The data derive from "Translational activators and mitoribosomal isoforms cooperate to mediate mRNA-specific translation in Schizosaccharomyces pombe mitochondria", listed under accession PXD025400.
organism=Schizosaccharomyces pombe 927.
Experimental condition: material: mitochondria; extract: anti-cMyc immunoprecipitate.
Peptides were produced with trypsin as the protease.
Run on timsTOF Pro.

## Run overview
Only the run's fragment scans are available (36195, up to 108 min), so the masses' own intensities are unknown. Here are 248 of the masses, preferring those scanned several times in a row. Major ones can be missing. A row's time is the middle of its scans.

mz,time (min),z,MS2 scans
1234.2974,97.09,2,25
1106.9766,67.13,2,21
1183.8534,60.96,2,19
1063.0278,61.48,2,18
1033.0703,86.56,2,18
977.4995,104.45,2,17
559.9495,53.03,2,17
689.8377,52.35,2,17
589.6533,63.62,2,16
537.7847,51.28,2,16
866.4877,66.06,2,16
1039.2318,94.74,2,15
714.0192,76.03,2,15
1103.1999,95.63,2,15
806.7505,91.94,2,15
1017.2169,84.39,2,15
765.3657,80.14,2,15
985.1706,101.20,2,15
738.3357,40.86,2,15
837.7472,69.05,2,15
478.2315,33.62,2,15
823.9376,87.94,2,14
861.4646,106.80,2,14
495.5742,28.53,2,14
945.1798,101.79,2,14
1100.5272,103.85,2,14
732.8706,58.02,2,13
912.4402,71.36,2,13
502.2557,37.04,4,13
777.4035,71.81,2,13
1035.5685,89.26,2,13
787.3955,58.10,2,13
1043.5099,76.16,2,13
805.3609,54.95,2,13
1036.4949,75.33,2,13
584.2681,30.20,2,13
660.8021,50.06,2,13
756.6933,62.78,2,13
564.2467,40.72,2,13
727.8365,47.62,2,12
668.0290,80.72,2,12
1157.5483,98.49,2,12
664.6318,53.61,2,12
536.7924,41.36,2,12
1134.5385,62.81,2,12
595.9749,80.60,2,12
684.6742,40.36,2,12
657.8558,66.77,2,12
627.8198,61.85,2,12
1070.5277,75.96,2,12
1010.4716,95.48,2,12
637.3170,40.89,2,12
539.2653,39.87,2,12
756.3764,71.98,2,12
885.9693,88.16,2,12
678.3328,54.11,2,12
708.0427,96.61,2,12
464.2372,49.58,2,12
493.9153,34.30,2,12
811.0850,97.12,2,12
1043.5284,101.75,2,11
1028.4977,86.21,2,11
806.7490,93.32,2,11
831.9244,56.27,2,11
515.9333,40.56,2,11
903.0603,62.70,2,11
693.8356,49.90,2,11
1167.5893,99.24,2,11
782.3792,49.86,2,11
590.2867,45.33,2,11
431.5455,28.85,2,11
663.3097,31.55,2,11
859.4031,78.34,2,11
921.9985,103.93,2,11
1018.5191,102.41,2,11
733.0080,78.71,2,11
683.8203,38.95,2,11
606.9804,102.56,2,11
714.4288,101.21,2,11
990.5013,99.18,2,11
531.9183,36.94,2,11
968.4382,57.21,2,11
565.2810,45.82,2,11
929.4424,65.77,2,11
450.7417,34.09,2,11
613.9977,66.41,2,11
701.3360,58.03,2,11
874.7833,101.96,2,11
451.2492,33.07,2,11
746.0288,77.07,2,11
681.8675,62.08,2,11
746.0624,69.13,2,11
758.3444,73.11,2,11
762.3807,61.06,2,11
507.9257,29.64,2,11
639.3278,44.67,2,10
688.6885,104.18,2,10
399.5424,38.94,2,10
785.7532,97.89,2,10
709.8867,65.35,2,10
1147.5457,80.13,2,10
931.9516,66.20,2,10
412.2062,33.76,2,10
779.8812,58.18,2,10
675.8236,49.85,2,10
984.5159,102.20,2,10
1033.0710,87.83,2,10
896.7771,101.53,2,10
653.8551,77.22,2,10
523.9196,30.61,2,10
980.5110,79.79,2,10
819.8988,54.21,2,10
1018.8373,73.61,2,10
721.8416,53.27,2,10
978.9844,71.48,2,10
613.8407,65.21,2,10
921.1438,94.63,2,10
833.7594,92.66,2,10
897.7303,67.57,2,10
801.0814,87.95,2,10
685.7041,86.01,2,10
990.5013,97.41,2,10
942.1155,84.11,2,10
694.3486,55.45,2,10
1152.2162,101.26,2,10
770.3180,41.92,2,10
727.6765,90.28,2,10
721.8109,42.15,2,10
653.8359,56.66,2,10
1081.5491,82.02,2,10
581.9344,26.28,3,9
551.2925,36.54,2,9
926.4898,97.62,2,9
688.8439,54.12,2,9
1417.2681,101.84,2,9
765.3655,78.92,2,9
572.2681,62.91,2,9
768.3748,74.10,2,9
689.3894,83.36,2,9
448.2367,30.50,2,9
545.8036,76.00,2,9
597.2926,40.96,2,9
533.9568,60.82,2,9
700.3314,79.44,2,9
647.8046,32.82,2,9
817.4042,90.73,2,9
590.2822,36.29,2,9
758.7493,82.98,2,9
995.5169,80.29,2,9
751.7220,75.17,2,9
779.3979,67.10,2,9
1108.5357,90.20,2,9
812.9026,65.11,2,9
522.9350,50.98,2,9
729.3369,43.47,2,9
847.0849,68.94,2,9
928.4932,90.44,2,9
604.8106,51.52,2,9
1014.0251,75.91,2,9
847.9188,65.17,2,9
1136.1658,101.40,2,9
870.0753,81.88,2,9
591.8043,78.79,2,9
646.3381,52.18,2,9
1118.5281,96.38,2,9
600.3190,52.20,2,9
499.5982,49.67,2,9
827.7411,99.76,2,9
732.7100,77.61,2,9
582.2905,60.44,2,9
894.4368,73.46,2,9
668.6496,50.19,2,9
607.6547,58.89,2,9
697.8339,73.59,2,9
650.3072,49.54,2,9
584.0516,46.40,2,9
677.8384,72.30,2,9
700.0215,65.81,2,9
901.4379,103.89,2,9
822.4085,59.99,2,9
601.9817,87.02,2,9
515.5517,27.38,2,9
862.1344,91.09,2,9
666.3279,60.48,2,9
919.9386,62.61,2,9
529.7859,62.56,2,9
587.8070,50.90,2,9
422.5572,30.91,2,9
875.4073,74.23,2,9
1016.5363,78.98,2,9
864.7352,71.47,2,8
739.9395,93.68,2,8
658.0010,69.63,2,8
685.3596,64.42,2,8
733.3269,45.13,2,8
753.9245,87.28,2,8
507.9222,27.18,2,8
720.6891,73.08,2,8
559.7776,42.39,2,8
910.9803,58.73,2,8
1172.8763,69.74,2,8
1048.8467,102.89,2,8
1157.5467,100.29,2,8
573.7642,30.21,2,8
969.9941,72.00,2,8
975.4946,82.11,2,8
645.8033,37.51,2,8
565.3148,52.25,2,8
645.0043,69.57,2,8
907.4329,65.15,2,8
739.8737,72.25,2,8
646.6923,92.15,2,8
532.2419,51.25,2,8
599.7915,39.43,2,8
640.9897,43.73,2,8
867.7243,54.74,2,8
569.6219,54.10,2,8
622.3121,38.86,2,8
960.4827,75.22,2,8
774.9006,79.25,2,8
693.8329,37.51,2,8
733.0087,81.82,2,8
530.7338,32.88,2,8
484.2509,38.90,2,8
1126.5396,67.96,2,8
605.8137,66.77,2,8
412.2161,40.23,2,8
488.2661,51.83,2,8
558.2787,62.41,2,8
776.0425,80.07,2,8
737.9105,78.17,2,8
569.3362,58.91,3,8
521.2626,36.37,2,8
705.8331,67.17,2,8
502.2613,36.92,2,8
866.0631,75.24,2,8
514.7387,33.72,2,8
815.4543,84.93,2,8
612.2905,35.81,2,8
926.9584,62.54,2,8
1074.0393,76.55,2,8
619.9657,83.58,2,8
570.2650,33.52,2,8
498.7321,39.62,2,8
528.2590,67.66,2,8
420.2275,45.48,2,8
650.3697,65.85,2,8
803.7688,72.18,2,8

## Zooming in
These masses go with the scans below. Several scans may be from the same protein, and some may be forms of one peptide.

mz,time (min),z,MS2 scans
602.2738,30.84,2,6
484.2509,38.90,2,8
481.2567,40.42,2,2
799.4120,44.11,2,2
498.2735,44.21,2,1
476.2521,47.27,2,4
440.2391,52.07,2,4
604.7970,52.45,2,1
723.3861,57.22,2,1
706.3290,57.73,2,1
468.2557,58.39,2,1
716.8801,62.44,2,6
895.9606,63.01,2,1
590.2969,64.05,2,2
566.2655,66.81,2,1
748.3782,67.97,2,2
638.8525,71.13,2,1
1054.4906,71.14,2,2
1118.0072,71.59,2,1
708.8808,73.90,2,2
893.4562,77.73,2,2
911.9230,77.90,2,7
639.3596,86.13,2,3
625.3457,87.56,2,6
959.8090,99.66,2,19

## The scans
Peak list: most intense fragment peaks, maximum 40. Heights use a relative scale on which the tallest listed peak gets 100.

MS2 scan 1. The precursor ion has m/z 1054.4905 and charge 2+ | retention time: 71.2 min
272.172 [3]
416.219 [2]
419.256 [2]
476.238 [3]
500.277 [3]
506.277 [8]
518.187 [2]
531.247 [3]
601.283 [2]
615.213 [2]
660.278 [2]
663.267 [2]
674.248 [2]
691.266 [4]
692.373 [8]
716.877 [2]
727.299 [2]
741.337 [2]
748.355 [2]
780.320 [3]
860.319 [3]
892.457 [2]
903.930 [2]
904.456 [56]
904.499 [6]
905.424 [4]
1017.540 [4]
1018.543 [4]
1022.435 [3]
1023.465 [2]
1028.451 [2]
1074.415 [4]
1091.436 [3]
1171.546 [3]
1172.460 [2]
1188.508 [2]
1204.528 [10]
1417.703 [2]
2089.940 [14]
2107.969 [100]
Top hit: QSSIDC(cam)NTNAIPDSVSFPR (prob. 0.90)
Fragment annotation: 272.17 y2, 506.28 y4, 692.37 y6, 904.46 y8, 1017.54 y9, 1417.70 y13, 416.22 b4, 531.25 b5, 691.27 b6, 1091.44 b10, 1204.53 b11, 674.25 b6-NH3, 1074.42 b10-NH3, 2107.97 parent, 1018.54 y9+i

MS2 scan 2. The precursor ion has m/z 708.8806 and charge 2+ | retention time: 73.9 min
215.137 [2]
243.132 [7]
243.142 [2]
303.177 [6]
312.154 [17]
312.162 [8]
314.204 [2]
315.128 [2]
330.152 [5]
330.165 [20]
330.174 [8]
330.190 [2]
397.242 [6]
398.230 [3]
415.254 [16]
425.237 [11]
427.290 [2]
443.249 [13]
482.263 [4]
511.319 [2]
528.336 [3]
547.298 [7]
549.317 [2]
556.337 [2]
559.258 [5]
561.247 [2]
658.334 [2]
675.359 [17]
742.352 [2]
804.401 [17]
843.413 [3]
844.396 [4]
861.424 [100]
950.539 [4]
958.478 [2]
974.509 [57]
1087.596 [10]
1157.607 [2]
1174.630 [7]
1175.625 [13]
Top hit: LESILGEQMLQR (prob. 0.99)
Fragment annotation: 303.18 y2, 547.30 y4, 675.36 y5, 804.40 y6, 861.42 y7, 974.51 y8, 1087.60 y9, 1174.63 y10, 243.13 b2, 330.17 b3, 443.25 b4, 556.34 b5, 658.33 y5-NH3, 843.41 y7-H2O, 844.40 y7-NH3, 1157.61 y10-NH3, 312.15 b3-H2O, 425.24 b4-H2O, 215.14 a2, 415.25 a4, 528.34 a5, 314.20 int SIL, 315.13 int GEQ

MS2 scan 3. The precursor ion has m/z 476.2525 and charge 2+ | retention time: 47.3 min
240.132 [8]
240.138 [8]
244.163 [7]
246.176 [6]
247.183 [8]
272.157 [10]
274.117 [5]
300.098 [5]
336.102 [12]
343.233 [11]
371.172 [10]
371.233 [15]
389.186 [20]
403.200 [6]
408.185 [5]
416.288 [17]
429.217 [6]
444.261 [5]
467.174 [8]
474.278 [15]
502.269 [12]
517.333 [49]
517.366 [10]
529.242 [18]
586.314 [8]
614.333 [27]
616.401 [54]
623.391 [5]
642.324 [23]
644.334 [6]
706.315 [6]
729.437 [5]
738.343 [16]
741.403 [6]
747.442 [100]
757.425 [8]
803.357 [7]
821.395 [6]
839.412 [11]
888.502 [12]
Top hit: GM(ox)MVTGIVK (prob. 0.98)
Fragment annotation: 416.29 y4, 517.33 y5, 616.40 y6, 747.44 y7, 336.10 b3, 706.32 b7, 729.44 y7-H2O, 371.17 b4-CH4SO, 529.24 b6-CH4SO, 642.32 b7-CH4SO, 389.19 int MVTG

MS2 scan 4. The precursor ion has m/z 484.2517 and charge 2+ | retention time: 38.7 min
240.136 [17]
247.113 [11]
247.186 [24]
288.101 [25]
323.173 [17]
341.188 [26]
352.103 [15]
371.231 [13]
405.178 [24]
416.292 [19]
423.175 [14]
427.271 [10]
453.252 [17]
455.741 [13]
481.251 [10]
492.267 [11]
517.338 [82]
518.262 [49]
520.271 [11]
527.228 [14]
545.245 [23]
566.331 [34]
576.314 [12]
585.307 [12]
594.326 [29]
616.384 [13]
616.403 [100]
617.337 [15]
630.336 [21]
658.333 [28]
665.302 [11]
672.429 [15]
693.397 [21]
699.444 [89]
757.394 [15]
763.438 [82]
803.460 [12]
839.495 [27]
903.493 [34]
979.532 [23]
Compared with scan 3, this peptide measures about 16.00 Da heavier. Shared peaks include scan 3's y4, y5 and y6. Shifted by that mass: that scan's b3 to 352.10, y7 to 763.44.
Top hit: GM(ox)M(ox)VTGIVK (prob. 0.99)
Fragment annotation: 416.29 y4, 517.34 y5, 616.40 y6, 763.44 y7, 455.74 y8(2+), 352.10 b3, 699.44 y7-CH4SO, 288.10 b3-CH4SO, 757.39 b8-CH4SO, 371.23 int VTGI

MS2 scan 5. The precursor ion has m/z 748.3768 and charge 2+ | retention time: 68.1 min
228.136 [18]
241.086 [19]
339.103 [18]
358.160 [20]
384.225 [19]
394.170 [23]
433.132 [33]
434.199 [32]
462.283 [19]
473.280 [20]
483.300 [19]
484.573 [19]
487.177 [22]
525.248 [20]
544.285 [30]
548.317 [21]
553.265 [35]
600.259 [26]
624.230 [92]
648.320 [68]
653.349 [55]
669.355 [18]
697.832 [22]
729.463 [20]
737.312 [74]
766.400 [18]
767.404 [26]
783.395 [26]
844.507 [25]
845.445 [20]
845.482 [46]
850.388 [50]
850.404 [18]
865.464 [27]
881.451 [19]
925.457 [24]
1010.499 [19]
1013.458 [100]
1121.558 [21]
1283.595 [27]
Top hit: LVGNVYLIDDSC(cam)K (prob. 0.99)
Fragment annotation: 394.17 y3, 624.23 y5, 737.31 y6, 850.40 y7, 1013.46 y8, 1283.60 y11, 384.23 b4, 483.30 b5

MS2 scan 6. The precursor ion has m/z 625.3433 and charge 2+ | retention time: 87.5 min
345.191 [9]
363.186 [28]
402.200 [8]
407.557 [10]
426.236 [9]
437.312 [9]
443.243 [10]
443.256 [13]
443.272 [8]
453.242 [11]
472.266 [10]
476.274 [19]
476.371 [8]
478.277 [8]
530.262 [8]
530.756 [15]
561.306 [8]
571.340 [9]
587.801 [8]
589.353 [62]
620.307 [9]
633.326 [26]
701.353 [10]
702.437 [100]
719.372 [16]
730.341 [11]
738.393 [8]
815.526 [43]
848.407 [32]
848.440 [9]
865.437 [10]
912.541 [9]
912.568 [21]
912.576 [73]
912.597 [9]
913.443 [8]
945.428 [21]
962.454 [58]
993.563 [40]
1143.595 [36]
Top hit: unassigned

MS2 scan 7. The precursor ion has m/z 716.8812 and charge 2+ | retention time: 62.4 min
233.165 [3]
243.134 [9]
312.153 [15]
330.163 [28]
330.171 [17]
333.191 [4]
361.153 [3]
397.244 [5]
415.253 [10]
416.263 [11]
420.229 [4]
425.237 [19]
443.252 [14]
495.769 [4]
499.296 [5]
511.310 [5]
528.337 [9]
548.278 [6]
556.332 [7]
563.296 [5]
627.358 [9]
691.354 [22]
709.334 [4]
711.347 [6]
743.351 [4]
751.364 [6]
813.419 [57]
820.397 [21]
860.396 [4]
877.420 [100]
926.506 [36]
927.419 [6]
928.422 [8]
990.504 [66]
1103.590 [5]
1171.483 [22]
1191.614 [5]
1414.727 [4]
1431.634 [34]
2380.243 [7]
Against scan 2, the neutral mass is about 16.00 Da heavier. Shared peaks include that scan's b2, b3, b4 and b5. Shifted by that mass: that scan's y4 to 563.30, y5 to 691.35, y6 to 820.40, y7 to 877.42, y8 to 990.50.
Top hit: LESILGEQM(ox)LQR (prob. 0.99)
Fragment annotation: 416.26 y3, 563.30 y4, 691.35 y5, 820.40 y6, 877.42 y7, 990.50 y8, 1103.59 y9, 243.13 b2, 330.16 b3, 443.25 b4, 556.33 b5, 499.30 y4-CH4SO, 627.36 y5-CH4SO, 813.42 y7-CH4SO, 860.40 y7-NH3, 926.51 y8-CH4SO, 312.15 b3-H2O, 425.24 b4-H2O, 415.25 a4, 528.34 a5
Probable co-eluting peptide: FIDESEYQSWK [z=2] - 333.19 y2, 548.28 y4, 711.35 y5, 927.42 y7, 1171.48 y9

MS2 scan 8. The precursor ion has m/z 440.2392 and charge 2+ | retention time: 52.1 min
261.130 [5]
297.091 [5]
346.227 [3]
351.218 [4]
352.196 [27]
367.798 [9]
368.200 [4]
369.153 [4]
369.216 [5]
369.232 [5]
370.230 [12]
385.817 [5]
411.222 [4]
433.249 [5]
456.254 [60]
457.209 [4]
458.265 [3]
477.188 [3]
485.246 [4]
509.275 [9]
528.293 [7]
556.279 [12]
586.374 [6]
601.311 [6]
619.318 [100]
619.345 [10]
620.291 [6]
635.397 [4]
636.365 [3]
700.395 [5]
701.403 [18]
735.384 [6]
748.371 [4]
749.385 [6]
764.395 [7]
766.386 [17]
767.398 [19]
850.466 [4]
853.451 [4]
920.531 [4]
Top hit: LFYSPPR (prob. 0.99)
Fragment annotation: 369.23 y3, 456.25 y4, 619.32 y5, 766.39 y6, 352.20 y3-NH3, 601.31 y5-H2O, 748.37 y6-H2O

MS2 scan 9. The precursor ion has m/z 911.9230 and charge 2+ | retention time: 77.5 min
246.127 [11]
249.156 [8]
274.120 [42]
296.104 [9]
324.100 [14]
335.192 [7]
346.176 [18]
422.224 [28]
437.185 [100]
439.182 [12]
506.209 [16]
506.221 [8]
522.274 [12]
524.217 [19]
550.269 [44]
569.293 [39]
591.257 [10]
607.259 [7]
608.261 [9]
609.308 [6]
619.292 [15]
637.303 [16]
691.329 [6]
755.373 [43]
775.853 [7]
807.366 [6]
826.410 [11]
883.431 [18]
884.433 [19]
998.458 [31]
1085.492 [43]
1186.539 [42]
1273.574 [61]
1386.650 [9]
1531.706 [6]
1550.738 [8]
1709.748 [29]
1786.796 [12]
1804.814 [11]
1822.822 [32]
Top hit: IC(cam)YLSTSDGAWFSSTK (prob. 0.99)
Fragment annotation: 335.19 y3, 422.22 y4, 569.29 y5, 755.37 y6, 826.41 y7, 883.43 y8, 998.46 y9, 1085.49 y10, 1186.54 y11, 1273.57 y12, 1386.65 y13, 1709.75 y15, 274.12 b2, 437.19 b3, 550.27 b4, 637.30 b5, 1531.71 y14-H2O, 619.29 b5-H2O, 807.37 b7-H2O, 246.13 a2, 522.27 a4, 609.31 a5, 1822.82 parent, 296.10 int C(cam)Y-CO, 324.10 int C(cam)Y, 524.22 int C(cam)YLS, 884.43 y8+i

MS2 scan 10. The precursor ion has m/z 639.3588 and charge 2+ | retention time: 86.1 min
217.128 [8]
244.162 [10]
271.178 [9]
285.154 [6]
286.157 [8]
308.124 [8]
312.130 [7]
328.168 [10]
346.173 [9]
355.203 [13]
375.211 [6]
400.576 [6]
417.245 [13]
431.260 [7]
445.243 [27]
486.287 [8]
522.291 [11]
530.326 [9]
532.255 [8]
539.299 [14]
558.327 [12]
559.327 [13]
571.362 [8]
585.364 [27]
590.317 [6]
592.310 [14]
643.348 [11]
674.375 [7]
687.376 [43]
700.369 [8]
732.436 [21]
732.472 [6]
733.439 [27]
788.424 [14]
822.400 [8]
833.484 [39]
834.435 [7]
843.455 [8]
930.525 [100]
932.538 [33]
Top hit: VTFPTFVLEPK (prob. 0.99)
Fragment annotation: 244.16 y2, 486.29 y4, 585.36 y5, 732.44 y6, 833.48 y7, 417.25 y7(2+), 930.53 y8, 539.30 y9(2+), 445.24 b4, 355.20 y3-H2O, 346.17 int TFP, 558.33 int PTFVL

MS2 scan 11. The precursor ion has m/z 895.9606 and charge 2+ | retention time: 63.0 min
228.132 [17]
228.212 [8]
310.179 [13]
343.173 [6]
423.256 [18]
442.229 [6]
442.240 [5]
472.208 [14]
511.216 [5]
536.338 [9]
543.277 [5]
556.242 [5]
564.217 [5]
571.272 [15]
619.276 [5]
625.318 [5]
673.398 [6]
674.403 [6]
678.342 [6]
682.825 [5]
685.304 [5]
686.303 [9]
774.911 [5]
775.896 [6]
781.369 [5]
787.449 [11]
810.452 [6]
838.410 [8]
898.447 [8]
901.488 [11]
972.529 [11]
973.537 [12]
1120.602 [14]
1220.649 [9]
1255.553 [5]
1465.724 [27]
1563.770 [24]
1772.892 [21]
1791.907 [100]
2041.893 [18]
Top hit: VQVDETFANNHLIYK (prob. 0.99)
Fragment annotation: 310.18 y2, 423.26 y3, 536.34 y4, 673.40 y5, 787.45 y6, 901.49 y7, 972.53 y8, 1220.65 y10, 1563.77 y13, 228.13 b2, 442.23 b4, 571.27 b5, 1255.55 b11, 619.28 b11-H2O(2+), 543.28 a5, 973.54 y8+i

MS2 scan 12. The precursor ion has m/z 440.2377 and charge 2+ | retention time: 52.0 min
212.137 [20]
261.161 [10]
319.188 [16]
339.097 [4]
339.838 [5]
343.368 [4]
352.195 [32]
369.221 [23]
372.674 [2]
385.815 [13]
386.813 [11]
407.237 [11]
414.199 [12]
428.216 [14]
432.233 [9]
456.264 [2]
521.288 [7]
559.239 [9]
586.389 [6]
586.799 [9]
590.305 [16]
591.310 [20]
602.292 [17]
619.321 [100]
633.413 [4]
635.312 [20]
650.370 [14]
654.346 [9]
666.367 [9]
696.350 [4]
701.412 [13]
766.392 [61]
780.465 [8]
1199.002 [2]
Same precursor as scan 8 and at about the same time. The peaks in common include that scan's y4, y5 and y6.
Top hit: LFYSPPR (prob. 0.98)
Fragment annotation: 369.22 y3, 456.26 y4, 619.32 y5, 766.39 y6, 261.16 b2, 352.20 y3-NH3, 602.29 y5-NH3, 590.31 b5-H2O

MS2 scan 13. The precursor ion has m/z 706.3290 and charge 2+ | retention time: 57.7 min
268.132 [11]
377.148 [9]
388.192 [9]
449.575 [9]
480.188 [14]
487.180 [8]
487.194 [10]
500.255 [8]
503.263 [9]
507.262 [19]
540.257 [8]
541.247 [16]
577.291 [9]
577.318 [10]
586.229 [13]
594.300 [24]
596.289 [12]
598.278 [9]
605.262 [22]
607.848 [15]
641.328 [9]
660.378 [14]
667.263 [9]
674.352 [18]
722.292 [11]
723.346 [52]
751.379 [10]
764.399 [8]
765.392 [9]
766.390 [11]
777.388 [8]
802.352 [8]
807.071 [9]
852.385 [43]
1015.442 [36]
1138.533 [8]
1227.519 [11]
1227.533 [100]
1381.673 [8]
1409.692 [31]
Top hit: ALPDYEESGFQR (prob. 0.99)
Fragment annotation: 507.26 y4, 594.30 y5, 723.35 y6, 852.39 y7, 1015.44 y8, 1227.53 y10, 605.26 y10-H2O(2+)

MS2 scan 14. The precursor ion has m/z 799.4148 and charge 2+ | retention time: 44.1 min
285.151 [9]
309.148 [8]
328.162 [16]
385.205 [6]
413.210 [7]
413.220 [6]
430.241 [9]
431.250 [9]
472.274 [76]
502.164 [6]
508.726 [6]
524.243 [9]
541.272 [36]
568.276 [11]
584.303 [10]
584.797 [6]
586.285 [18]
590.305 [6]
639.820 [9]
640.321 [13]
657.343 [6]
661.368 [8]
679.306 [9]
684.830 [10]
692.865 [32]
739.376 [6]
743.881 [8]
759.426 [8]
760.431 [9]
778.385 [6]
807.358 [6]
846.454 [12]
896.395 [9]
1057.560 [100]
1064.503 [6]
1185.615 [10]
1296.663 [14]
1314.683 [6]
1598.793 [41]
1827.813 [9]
Top hit: NVAQQPNSSTVPEVK (prob. 0.99)
Fragment annotation: 472.27 y4, 759.43 y7, 846.45 y8, 1057.56 y10, 1185.62 y11, 657.34 y12(2+), 692.87 y13(2+), 285.15 b3, 413.21 b4, 541.27 b5, 584.30 y11-H2O(2+), 584.80 y11-NH3(2+), 1296.66 y12-NH3, 524.24 b5-NH3, 328.16 int AQQ, 385.21 int STVP, 586.29 int PNSSTV

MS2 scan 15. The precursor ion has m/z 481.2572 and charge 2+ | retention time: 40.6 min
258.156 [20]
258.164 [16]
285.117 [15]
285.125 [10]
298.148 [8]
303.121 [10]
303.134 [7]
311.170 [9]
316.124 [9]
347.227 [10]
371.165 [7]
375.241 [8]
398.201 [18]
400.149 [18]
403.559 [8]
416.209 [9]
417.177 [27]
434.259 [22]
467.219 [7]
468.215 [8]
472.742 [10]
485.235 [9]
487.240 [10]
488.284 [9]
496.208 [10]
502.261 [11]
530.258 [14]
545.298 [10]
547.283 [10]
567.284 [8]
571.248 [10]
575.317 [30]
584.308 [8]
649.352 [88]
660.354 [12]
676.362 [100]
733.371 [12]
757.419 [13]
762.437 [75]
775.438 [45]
Top hit: WVTSNNIK (prob. 0.99)
Fragment annotation: 488.28 y4, 575.32 y5, 676.36 y6, 775.44 y7, 757.42 y7-H2O, 571.25 b5-NH3, 258.16 a2, 472.74 parent-NH3(2+), 316.12 int SNN

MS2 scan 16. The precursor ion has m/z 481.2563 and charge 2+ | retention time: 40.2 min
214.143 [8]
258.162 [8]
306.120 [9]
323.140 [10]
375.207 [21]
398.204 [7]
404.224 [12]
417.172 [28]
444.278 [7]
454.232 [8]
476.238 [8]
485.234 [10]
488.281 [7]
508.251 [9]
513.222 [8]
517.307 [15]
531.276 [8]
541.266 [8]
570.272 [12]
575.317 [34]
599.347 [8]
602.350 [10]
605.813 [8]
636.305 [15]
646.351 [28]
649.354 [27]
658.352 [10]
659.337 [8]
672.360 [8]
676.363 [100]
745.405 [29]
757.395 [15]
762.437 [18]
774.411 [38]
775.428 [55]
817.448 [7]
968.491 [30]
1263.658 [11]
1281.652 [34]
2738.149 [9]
The same precursor as scan 15 and at about the same time. The peaks in common include that scan's y4, y5, y6 and y7.
Top hit: WVTSNNIK (prob. 0.99)
Fragment annotation: 488.28 y4, 575.32 y5, 676.36 y6, 775.43 y7, 658.35 y6-H2O, 659.34 y6-NH3, 570.27 b5-H2O, 258.16 a2, 417.17 int TSNN

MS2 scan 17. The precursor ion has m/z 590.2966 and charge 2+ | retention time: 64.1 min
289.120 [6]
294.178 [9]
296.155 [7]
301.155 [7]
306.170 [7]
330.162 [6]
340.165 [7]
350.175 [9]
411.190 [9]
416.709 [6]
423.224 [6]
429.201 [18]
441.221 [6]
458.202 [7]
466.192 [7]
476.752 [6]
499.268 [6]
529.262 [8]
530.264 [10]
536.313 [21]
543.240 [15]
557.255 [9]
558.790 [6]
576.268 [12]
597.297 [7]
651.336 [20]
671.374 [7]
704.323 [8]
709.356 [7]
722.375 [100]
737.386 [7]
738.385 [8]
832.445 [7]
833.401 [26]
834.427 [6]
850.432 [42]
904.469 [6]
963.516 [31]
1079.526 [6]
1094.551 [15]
Top hit: TDLQADIEFK (prob. 0.99)
Fragment annotation: 423.22 y3, 536.31 y4, 651.34 y5, 722.38 y6, 850.43 y7, 963.52 y8, 529.26 b5, 833.40 y7-NH3, 429.20 int ADIE

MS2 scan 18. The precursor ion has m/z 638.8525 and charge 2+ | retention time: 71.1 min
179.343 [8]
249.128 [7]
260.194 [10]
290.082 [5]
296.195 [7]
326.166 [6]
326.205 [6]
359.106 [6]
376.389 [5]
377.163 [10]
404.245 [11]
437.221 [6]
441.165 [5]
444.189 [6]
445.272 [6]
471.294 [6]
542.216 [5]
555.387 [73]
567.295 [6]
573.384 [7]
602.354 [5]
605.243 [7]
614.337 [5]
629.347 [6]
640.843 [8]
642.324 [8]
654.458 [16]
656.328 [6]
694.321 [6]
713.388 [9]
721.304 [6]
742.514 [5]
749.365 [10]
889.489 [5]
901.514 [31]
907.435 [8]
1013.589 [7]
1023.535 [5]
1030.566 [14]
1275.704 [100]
Top hit: VFEC(cam)SVPVVLK (prob. 0.99)
Fragment annotation: 260.19 y2, 555.39 y5, 654.46 y6, 901.51 y8, 1030.57 y9, 605.24 b5-H2O, 296.20 int VPV, 444.19 int C(cam)SVP

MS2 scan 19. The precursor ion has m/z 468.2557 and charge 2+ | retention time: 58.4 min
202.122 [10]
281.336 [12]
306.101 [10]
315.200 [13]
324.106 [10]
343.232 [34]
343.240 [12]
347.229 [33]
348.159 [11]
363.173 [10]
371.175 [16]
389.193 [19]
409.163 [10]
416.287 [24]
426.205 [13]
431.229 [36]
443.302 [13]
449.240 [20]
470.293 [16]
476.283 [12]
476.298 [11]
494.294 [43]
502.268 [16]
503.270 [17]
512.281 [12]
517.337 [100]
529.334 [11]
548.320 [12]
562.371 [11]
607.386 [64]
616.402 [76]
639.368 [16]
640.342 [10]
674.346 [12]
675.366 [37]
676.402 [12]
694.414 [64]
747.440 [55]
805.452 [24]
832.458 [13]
Against scan 3, the neutral mass is about 15.99 Da lighter. The peaks in common include that scan's y4, y5, y6 and y7.
Top hit: GMMVTGIVK (prob. 0.99)
Fragment annotation: 416.29 y4, 517.34 y5, 616.40 y6, 747.44 y7, 431.23 y8-NH3(2+)

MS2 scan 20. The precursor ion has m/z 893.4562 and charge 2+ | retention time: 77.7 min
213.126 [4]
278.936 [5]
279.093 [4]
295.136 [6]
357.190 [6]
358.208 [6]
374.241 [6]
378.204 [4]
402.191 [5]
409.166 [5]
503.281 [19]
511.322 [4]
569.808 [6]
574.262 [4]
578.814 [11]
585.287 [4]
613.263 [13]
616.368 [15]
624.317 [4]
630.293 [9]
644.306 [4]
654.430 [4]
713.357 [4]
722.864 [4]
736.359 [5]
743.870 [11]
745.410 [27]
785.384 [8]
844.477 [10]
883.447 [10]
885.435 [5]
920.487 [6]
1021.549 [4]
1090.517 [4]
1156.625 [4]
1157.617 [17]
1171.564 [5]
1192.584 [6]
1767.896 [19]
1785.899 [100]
Top hit: WLGTGDPTNVEIENLK (prob. 0.99)
Fragment annotation: 374.24 y3, 503.28 y4, 616.37 y5, 745.41 y6, 844.48 y7, 1156.63 y10, 578.81 y10(2+), 743.87 y14(2+), 357.19 b3, 630.29 b6, 569.81 y10-H2O(2+), 1785.90 parent

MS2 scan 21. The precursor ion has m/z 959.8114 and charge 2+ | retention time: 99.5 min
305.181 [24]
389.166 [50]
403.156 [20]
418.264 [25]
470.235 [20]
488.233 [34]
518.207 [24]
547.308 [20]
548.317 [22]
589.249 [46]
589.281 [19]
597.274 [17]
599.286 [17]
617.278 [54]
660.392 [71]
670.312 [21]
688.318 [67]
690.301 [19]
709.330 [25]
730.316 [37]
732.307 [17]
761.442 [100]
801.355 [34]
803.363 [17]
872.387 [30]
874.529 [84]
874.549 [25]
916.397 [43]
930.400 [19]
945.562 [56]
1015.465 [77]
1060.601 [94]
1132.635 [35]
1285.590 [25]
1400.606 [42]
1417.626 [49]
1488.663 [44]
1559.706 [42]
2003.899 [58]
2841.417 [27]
Top hit: unassigned

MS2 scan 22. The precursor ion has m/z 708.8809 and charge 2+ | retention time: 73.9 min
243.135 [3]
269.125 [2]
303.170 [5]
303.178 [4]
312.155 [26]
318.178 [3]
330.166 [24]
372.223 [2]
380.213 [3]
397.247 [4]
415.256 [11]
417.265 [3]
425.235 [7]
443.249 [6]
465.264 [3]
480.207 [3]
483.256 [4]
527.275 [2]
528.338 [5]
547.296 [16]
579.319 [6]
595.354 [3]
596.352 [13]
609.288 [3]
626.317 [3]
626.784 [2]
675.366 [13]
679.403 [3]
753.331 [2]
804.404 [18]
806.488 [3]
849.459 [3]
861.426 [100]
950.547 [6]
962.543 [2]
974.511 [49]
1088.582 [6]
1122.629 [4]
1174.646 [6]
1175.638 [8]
The same precursor as scan 2 and at about the same time. The peaks in common include scan 2's b2, b3, b4, y2, y5, y6, y7 and y8.
Top hit: LESILGEQMLQR (prob. 0.99)
Fragment annotation: 303.18 y2, 675.37 y5, 804.40 y6, 861.43 y7, 974.51 y8, 243.14 b2, 330.17 b3, 443.25 b4, 312.16 b3-H2O, 425.24 b4-H2O, 415.26 a4

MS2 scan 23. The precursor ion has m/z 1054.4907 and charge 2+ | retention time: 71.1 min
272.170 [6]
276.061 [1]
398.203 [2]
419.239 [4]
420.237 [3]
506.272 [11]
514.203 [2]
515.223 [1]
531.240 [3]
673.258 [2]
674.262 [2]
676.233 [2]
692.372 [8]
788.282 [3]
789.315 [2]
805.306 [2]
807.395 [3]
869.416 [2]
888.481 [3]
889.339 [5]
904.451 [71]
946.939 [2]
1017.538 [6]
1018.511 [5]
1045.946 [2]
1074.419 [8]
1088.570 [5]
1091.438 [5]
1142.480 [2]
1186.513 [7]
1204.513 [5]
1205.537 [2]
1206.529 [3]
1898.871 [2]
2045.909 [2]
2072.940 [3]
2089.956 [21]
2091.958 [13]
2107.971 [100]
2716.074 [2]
Same precursor as scan 1 and at about the same time. The peaks in common include that scan's b5, b10, b11, y2, y4, y6, y8 and y9.
Top hit: QSSIDC(cam)NTNAIPDSVSFPR (prob. 0.99)
Fragment annotation: 272.17 y2, 419.24 y3, 506.27 y4, 692.37 y6, 807.40 y7, 904.45 y8, 1017.54 y9, 1088.57 y10, 946.94 y17(2+), 531.24 b5, 805.31 b7, 1091.44 b10, 1204.51 b11, 398.20 b4-H2O, 673.26 b6-H2O, 788.28 b7-NH3, 889.34 b8-NH3, 1074.42 b10-NH3, 1186.51 b11-H2O, 2107.97 parent

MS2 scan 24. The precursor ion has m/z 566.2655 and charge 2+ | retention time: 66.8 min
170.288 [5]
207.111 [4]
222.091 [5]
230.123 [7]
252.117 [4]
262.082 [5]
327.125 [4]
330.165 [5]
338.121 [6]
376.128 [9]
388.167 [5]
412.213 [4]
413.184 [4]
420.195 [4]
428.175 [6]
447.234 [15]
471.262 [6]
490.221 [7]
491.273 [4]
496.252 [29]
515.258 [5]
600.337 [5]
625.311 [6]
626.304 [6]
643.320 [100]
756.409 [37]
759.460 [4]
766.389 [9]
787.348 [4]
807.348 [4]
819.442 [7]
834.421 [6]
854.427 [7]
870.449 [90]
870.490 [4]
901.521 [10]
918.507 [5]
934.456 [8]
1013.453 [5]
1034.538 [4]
Top hit: TC(cam)NIFSSFR (prob. 0.99)
Fragment annotation: 496.25 y4, 643.32 y5, 756.41 y6, 870.45 y7, 262.08 b2, 376.13 b3, 625.31 y5-H2O, 1013.45 y8-NH3, 388.17 int C(cam)NI

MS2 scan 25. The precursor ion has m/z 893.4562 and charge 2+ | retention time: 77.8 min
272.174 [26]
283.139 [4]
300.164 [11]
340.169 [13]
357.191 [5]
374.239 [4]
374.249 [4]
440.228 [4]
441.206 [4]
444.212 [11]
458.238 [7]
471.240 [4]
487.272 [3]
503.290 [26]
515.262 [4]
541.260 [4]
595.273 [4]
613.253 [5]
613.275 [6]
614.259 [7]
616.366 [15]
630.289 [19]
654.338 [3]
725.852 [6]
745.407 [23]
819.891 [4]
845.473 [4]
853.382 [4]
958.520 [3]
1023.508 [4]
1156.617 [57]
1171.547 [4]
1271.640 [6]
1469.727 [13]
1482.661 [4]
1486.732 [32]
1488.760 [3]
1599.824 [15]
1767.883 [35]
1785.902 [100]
Same precursor as scan 20 and at about the same time. Shared peaks include scan 20's b3, b6, y3, y5, y6 and y10.
Top hit: WLGTGDPTNVEIENLK (prob. 0.99)
Fragment annotation: 374.24 y3, 616.37 y5, 745.41 y6, 958.52 y8, 1156.62 y10, 1271.64 y11, 1486.73 y14, 1599.82 y15, 357.19 b3, 458.24 b4, 515.26 b5, 630.29 b6, 1469.73 y14-NH3, 440.23 b4-H2O, 272.17 a2, 1785.90 parent, 444.21 int TNVE, 471.24 int VEIE, 541.26 int PTNVE

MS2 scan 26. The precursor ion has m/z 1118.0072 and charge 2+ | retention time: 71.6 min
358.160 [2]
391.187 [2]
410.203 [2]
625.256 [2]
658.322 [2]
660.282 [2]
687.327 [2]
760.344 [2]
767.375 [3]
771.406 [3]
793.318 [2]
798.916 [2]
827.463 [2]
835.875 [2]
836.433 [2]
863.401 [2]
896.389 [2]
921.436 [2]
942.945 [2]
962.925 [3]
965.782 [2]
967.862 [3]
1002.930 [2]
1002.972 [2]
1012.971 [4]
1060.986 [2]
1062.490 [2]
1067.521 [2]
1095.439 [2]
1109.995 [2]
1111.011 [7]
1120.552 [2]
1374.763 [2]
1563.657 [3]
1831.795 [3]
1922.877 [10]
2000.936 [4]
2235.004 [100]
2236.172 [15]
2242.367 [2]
Top hit: NPTPTQQNDM(ox)SSFLYNFSK (prob. 0.90)
Fragment annotation: 658.32 y5, 771.41 y6, 1922.88 y16, 1060.99 y18(2+), 410.20 b4, 767.38 b7, 863.40 b8-H2O, 2235.00 parent

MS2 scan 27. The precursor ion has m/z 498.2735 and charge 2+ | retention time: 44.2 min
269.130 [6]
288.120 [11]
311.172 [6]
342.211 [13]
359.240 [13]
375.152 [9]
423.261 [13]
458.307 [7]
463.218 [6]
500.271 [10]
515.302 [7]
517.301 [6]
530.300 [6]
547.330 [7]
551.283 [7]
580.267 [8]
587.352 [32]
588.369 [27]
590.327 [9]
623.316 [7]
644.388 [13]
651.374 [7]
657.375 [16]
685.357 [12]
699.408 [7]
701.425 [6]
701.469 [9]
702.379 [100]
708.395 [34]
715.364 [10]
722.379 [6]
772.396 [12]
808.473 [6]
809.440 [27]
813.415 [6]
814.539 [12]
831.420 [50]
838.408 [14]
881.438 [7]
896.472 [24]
Top hit: VSTGEVLYK (prob. 0.99)
Fragment annotation: 423.26 y3, 651.37 y5, 708.40 y6, 809.44 y7, 896.47 y8, 831.42 b8-H2O, 288.12 int TGE, 375.15 int STGE

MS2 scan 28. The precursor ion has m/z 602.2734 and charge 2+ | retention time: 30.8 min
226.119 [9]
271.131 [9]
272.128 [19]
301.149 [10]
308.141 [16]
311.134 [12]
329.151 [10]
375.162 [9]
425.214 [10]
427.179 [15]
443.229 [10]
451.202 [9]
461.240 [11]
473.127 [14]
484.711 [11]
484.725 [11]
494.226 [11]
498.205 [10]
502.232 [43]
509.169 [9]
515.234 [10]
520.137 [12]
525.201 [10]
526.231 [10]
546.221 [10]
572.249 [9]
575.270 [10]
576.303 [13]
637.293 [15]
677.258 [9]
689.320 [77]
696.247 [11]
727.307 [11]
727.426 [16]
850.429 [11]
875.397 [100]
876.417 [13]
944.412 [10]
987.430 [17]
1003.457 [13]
Top hit: AEQWNNEANK (prob. 0.99)
Fragment annotation: 461.24 y4, 575.27 y5, 689.32 y6, 875.40 y7, 1003.46 y8, 502.23 y8(2+), 329.15 b3, 515.23 b4, 443.23 y4-H2O, 311.13 b3-H2O, 498.21 b4-NH3, 301.15 a3

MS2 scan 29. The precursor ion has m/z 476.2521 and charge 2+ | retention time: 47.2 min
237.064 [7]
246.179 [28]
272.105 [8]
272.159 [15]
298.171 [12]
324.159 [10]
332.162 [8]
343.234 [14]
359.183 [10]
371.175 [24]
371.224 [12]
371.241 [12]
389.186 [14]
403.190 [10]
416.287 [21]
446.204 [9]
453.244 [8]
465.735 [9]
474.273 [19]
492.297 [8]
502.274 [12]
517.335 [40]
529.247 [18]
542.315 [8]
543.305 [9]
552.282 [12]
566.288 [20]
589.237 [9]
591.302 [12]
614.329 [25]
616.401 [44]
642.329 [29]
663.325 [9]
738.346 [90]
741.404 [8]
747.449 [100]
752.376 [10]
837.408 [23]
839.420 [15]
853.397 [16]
Same precursor as scan 3 and at about the same time. The peaks in common include that scan's y4, y5, y6 and y7.
Top hit: GM(ox)MVTGIVK (prob. 0.95)
Fragment annotation: 246.18 y2, 416.29 y4, 517.34 y5, 616.40 y6, 747.45 y7, 272.11 b3-CH4SO, 371.18 b4-CH4SO, 529.25 b6-CH4SO, 642.33 b7-CH4SO, 272.16 int TGI, 332.16 int MVT, 389.19 int MVTG

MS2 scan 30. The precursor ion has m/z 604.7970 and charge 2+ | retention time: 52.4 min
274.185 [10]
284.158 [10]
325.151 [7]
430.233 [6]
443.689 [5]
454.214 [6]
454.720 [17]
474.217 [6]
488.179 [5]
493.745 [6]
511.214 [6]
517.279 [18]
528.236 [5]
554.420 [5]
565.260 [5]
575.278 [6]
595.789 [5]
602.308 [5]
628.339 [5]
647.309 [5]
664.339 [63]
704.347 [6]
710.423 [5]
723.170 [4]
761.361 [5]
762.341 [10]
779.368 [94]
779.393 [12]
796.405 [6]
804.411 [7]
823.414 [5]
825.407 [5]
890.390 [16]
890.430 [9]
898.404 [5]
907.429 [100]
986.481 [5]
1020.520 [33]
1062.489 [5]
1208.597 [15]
Top hit: STIQDFNEVR (prob. 0.99)
Fragment annotation: 274.19 y2, 517.28 y4, 664.34 y5, 779.37 y6, 907.43 y7, 454.21 y7(2+), 1020.52 y8, 430.23 b4, 647.31 y5-NH3, 761.36 y6-H2O, 762.34 y6-NH3, 890.39 y7-NH3, 284.16 b3-H2O, 528.24 b5-NH3, 595.79 parent-H2O(2+), 1208.60 parent

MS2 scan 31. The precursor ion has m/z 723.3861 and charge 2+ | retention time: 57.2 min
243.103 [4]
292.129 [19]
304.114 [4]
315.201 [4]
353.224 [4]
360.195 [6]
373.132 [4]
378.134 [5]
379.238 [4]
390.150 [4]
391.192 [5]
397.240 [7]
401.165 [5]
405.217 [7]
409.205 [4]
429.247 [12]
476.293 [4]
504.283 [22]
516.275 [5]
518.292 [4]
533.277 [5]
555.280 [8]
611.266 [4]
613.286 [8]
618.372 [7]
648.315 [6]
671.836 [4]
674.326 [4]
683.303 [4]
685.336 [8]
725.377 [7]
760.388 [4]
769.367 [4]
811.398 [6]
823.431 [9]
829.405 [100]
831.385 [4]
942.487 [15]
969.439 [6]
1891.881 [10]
Top hit: IVYQIPTDSPQGK (prob. 0.90)
Fragment annotation: 429.25 y4, 516.28 y5, 829.41 y8, 942.49 y9, 504.28 b4, 613.29 y6-H2O, 811.40 y8-H2O, 292.13 int YQ, 304.11 int TDS, 401.17 int PTDS

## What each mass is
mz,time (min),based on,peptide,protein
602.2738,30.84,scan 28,AEQWNNEANK,SPBC16E9.09c
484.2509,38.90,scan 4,GM(ox)M(ox)VTGIVK,SPBC16E9.09c
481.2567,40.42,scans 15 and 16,WVTSNNIK,SPBC16E9.09c
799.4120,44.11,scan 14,NVAQQPNSSTVPEVK,erv1
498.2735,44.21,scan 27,VSTGEVLYK,SPCC23B6.01c
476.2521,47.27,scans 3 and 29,GM(ox)MVTGIVK,SPBC16E9.09c
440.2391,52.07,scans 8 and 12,LFYSPPR,atp10
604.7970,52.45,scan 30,STIQDFNEVR,atp10
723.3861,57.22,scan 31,IVYQIPTDSPQGK,ubp5
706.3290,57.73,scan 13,ALPDYEESGFQR,ubp5
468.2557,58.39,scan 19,GMMVTGIVK,SPBC16E9.09c
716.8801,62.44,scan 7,LESILGEQM(ox)LQR,SPBC16E9.09c
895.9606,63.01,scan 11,VQVDETFANNHLIYK,SPBC16E9.09c
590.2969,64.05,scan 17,TDLQADIEFK,SPCC23B6.01c
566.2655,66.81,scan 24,TC(cam)NIFSSFR,erv1
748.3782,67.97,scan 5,LVGNVYLIDDSC(cam)K,atp10
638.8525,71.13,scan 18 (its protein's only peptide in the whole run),VFEC(cam)SVPVVLK,SPBC14F5.02 (rests on one peptide)
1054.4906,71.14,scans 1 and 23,QSSIDC(cam)NTNAIPDSVSFPR,erv1
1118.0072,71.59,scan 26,NPTPTQQNDM(ox)SSFLYNFSK,erv1
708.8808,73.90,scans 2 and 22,LESILGEQMLQR,SPBC16E9.09c
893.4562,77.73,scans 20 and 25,WLGTGDPTNVEIENLK,atp10
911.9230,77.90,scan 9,IC(cam)YLSTSDGAWFSSTK,SPBC16E9.09c
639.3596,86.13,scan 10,VTFPTFVLEPK,SPCC23B6.01c
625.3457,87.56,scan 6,no label,-
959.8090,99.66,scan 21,no label,-

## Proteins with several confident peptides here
- Scans 1, 14, 23, 24 and 26: 4 peptides of Mitochondrial FAD-linked sulfhydryl oxidase erv1 (erv1, O14144). These scans cover residues 25-48, 57-75 and 100-118 of its 182 residues.
- Scans 2, 3, 4, 7, 9, 11, 15, 16, 19, 22, 28 and 29: 6 peptides of Uncharacterized membrane protein C16E9.09c (SPBC16E9.09c, O14324). These scans cover residues 39-65, 68-82, 103-118 and 155-166 of its 215 residues.
- Scans 5, 8, 12, 20, 25 and 30: 4 peptides of Probable mitochondrial ATPase complex subunit atp10 (atp10, Q09836). These scans cover residues 88-97, 103-109, 225-237 and 240-255 of its 267 residues.
- Scans 10, 17 and 27: 3 peptides of Oxysterol-binding protein homolog C23B6.01c (SPCC23B6.01c, Q9UUA1). These scans cover residues 37-47, 222-231 and 250-258 of its 479 residues.
- Scans 13 and 31: 2 peptides of Ubiquitin carboxyl-terminal hydrolase 5 (ubp5, Q09879). These scans cover residues 46-57 and 240-252 of its 1108 residues.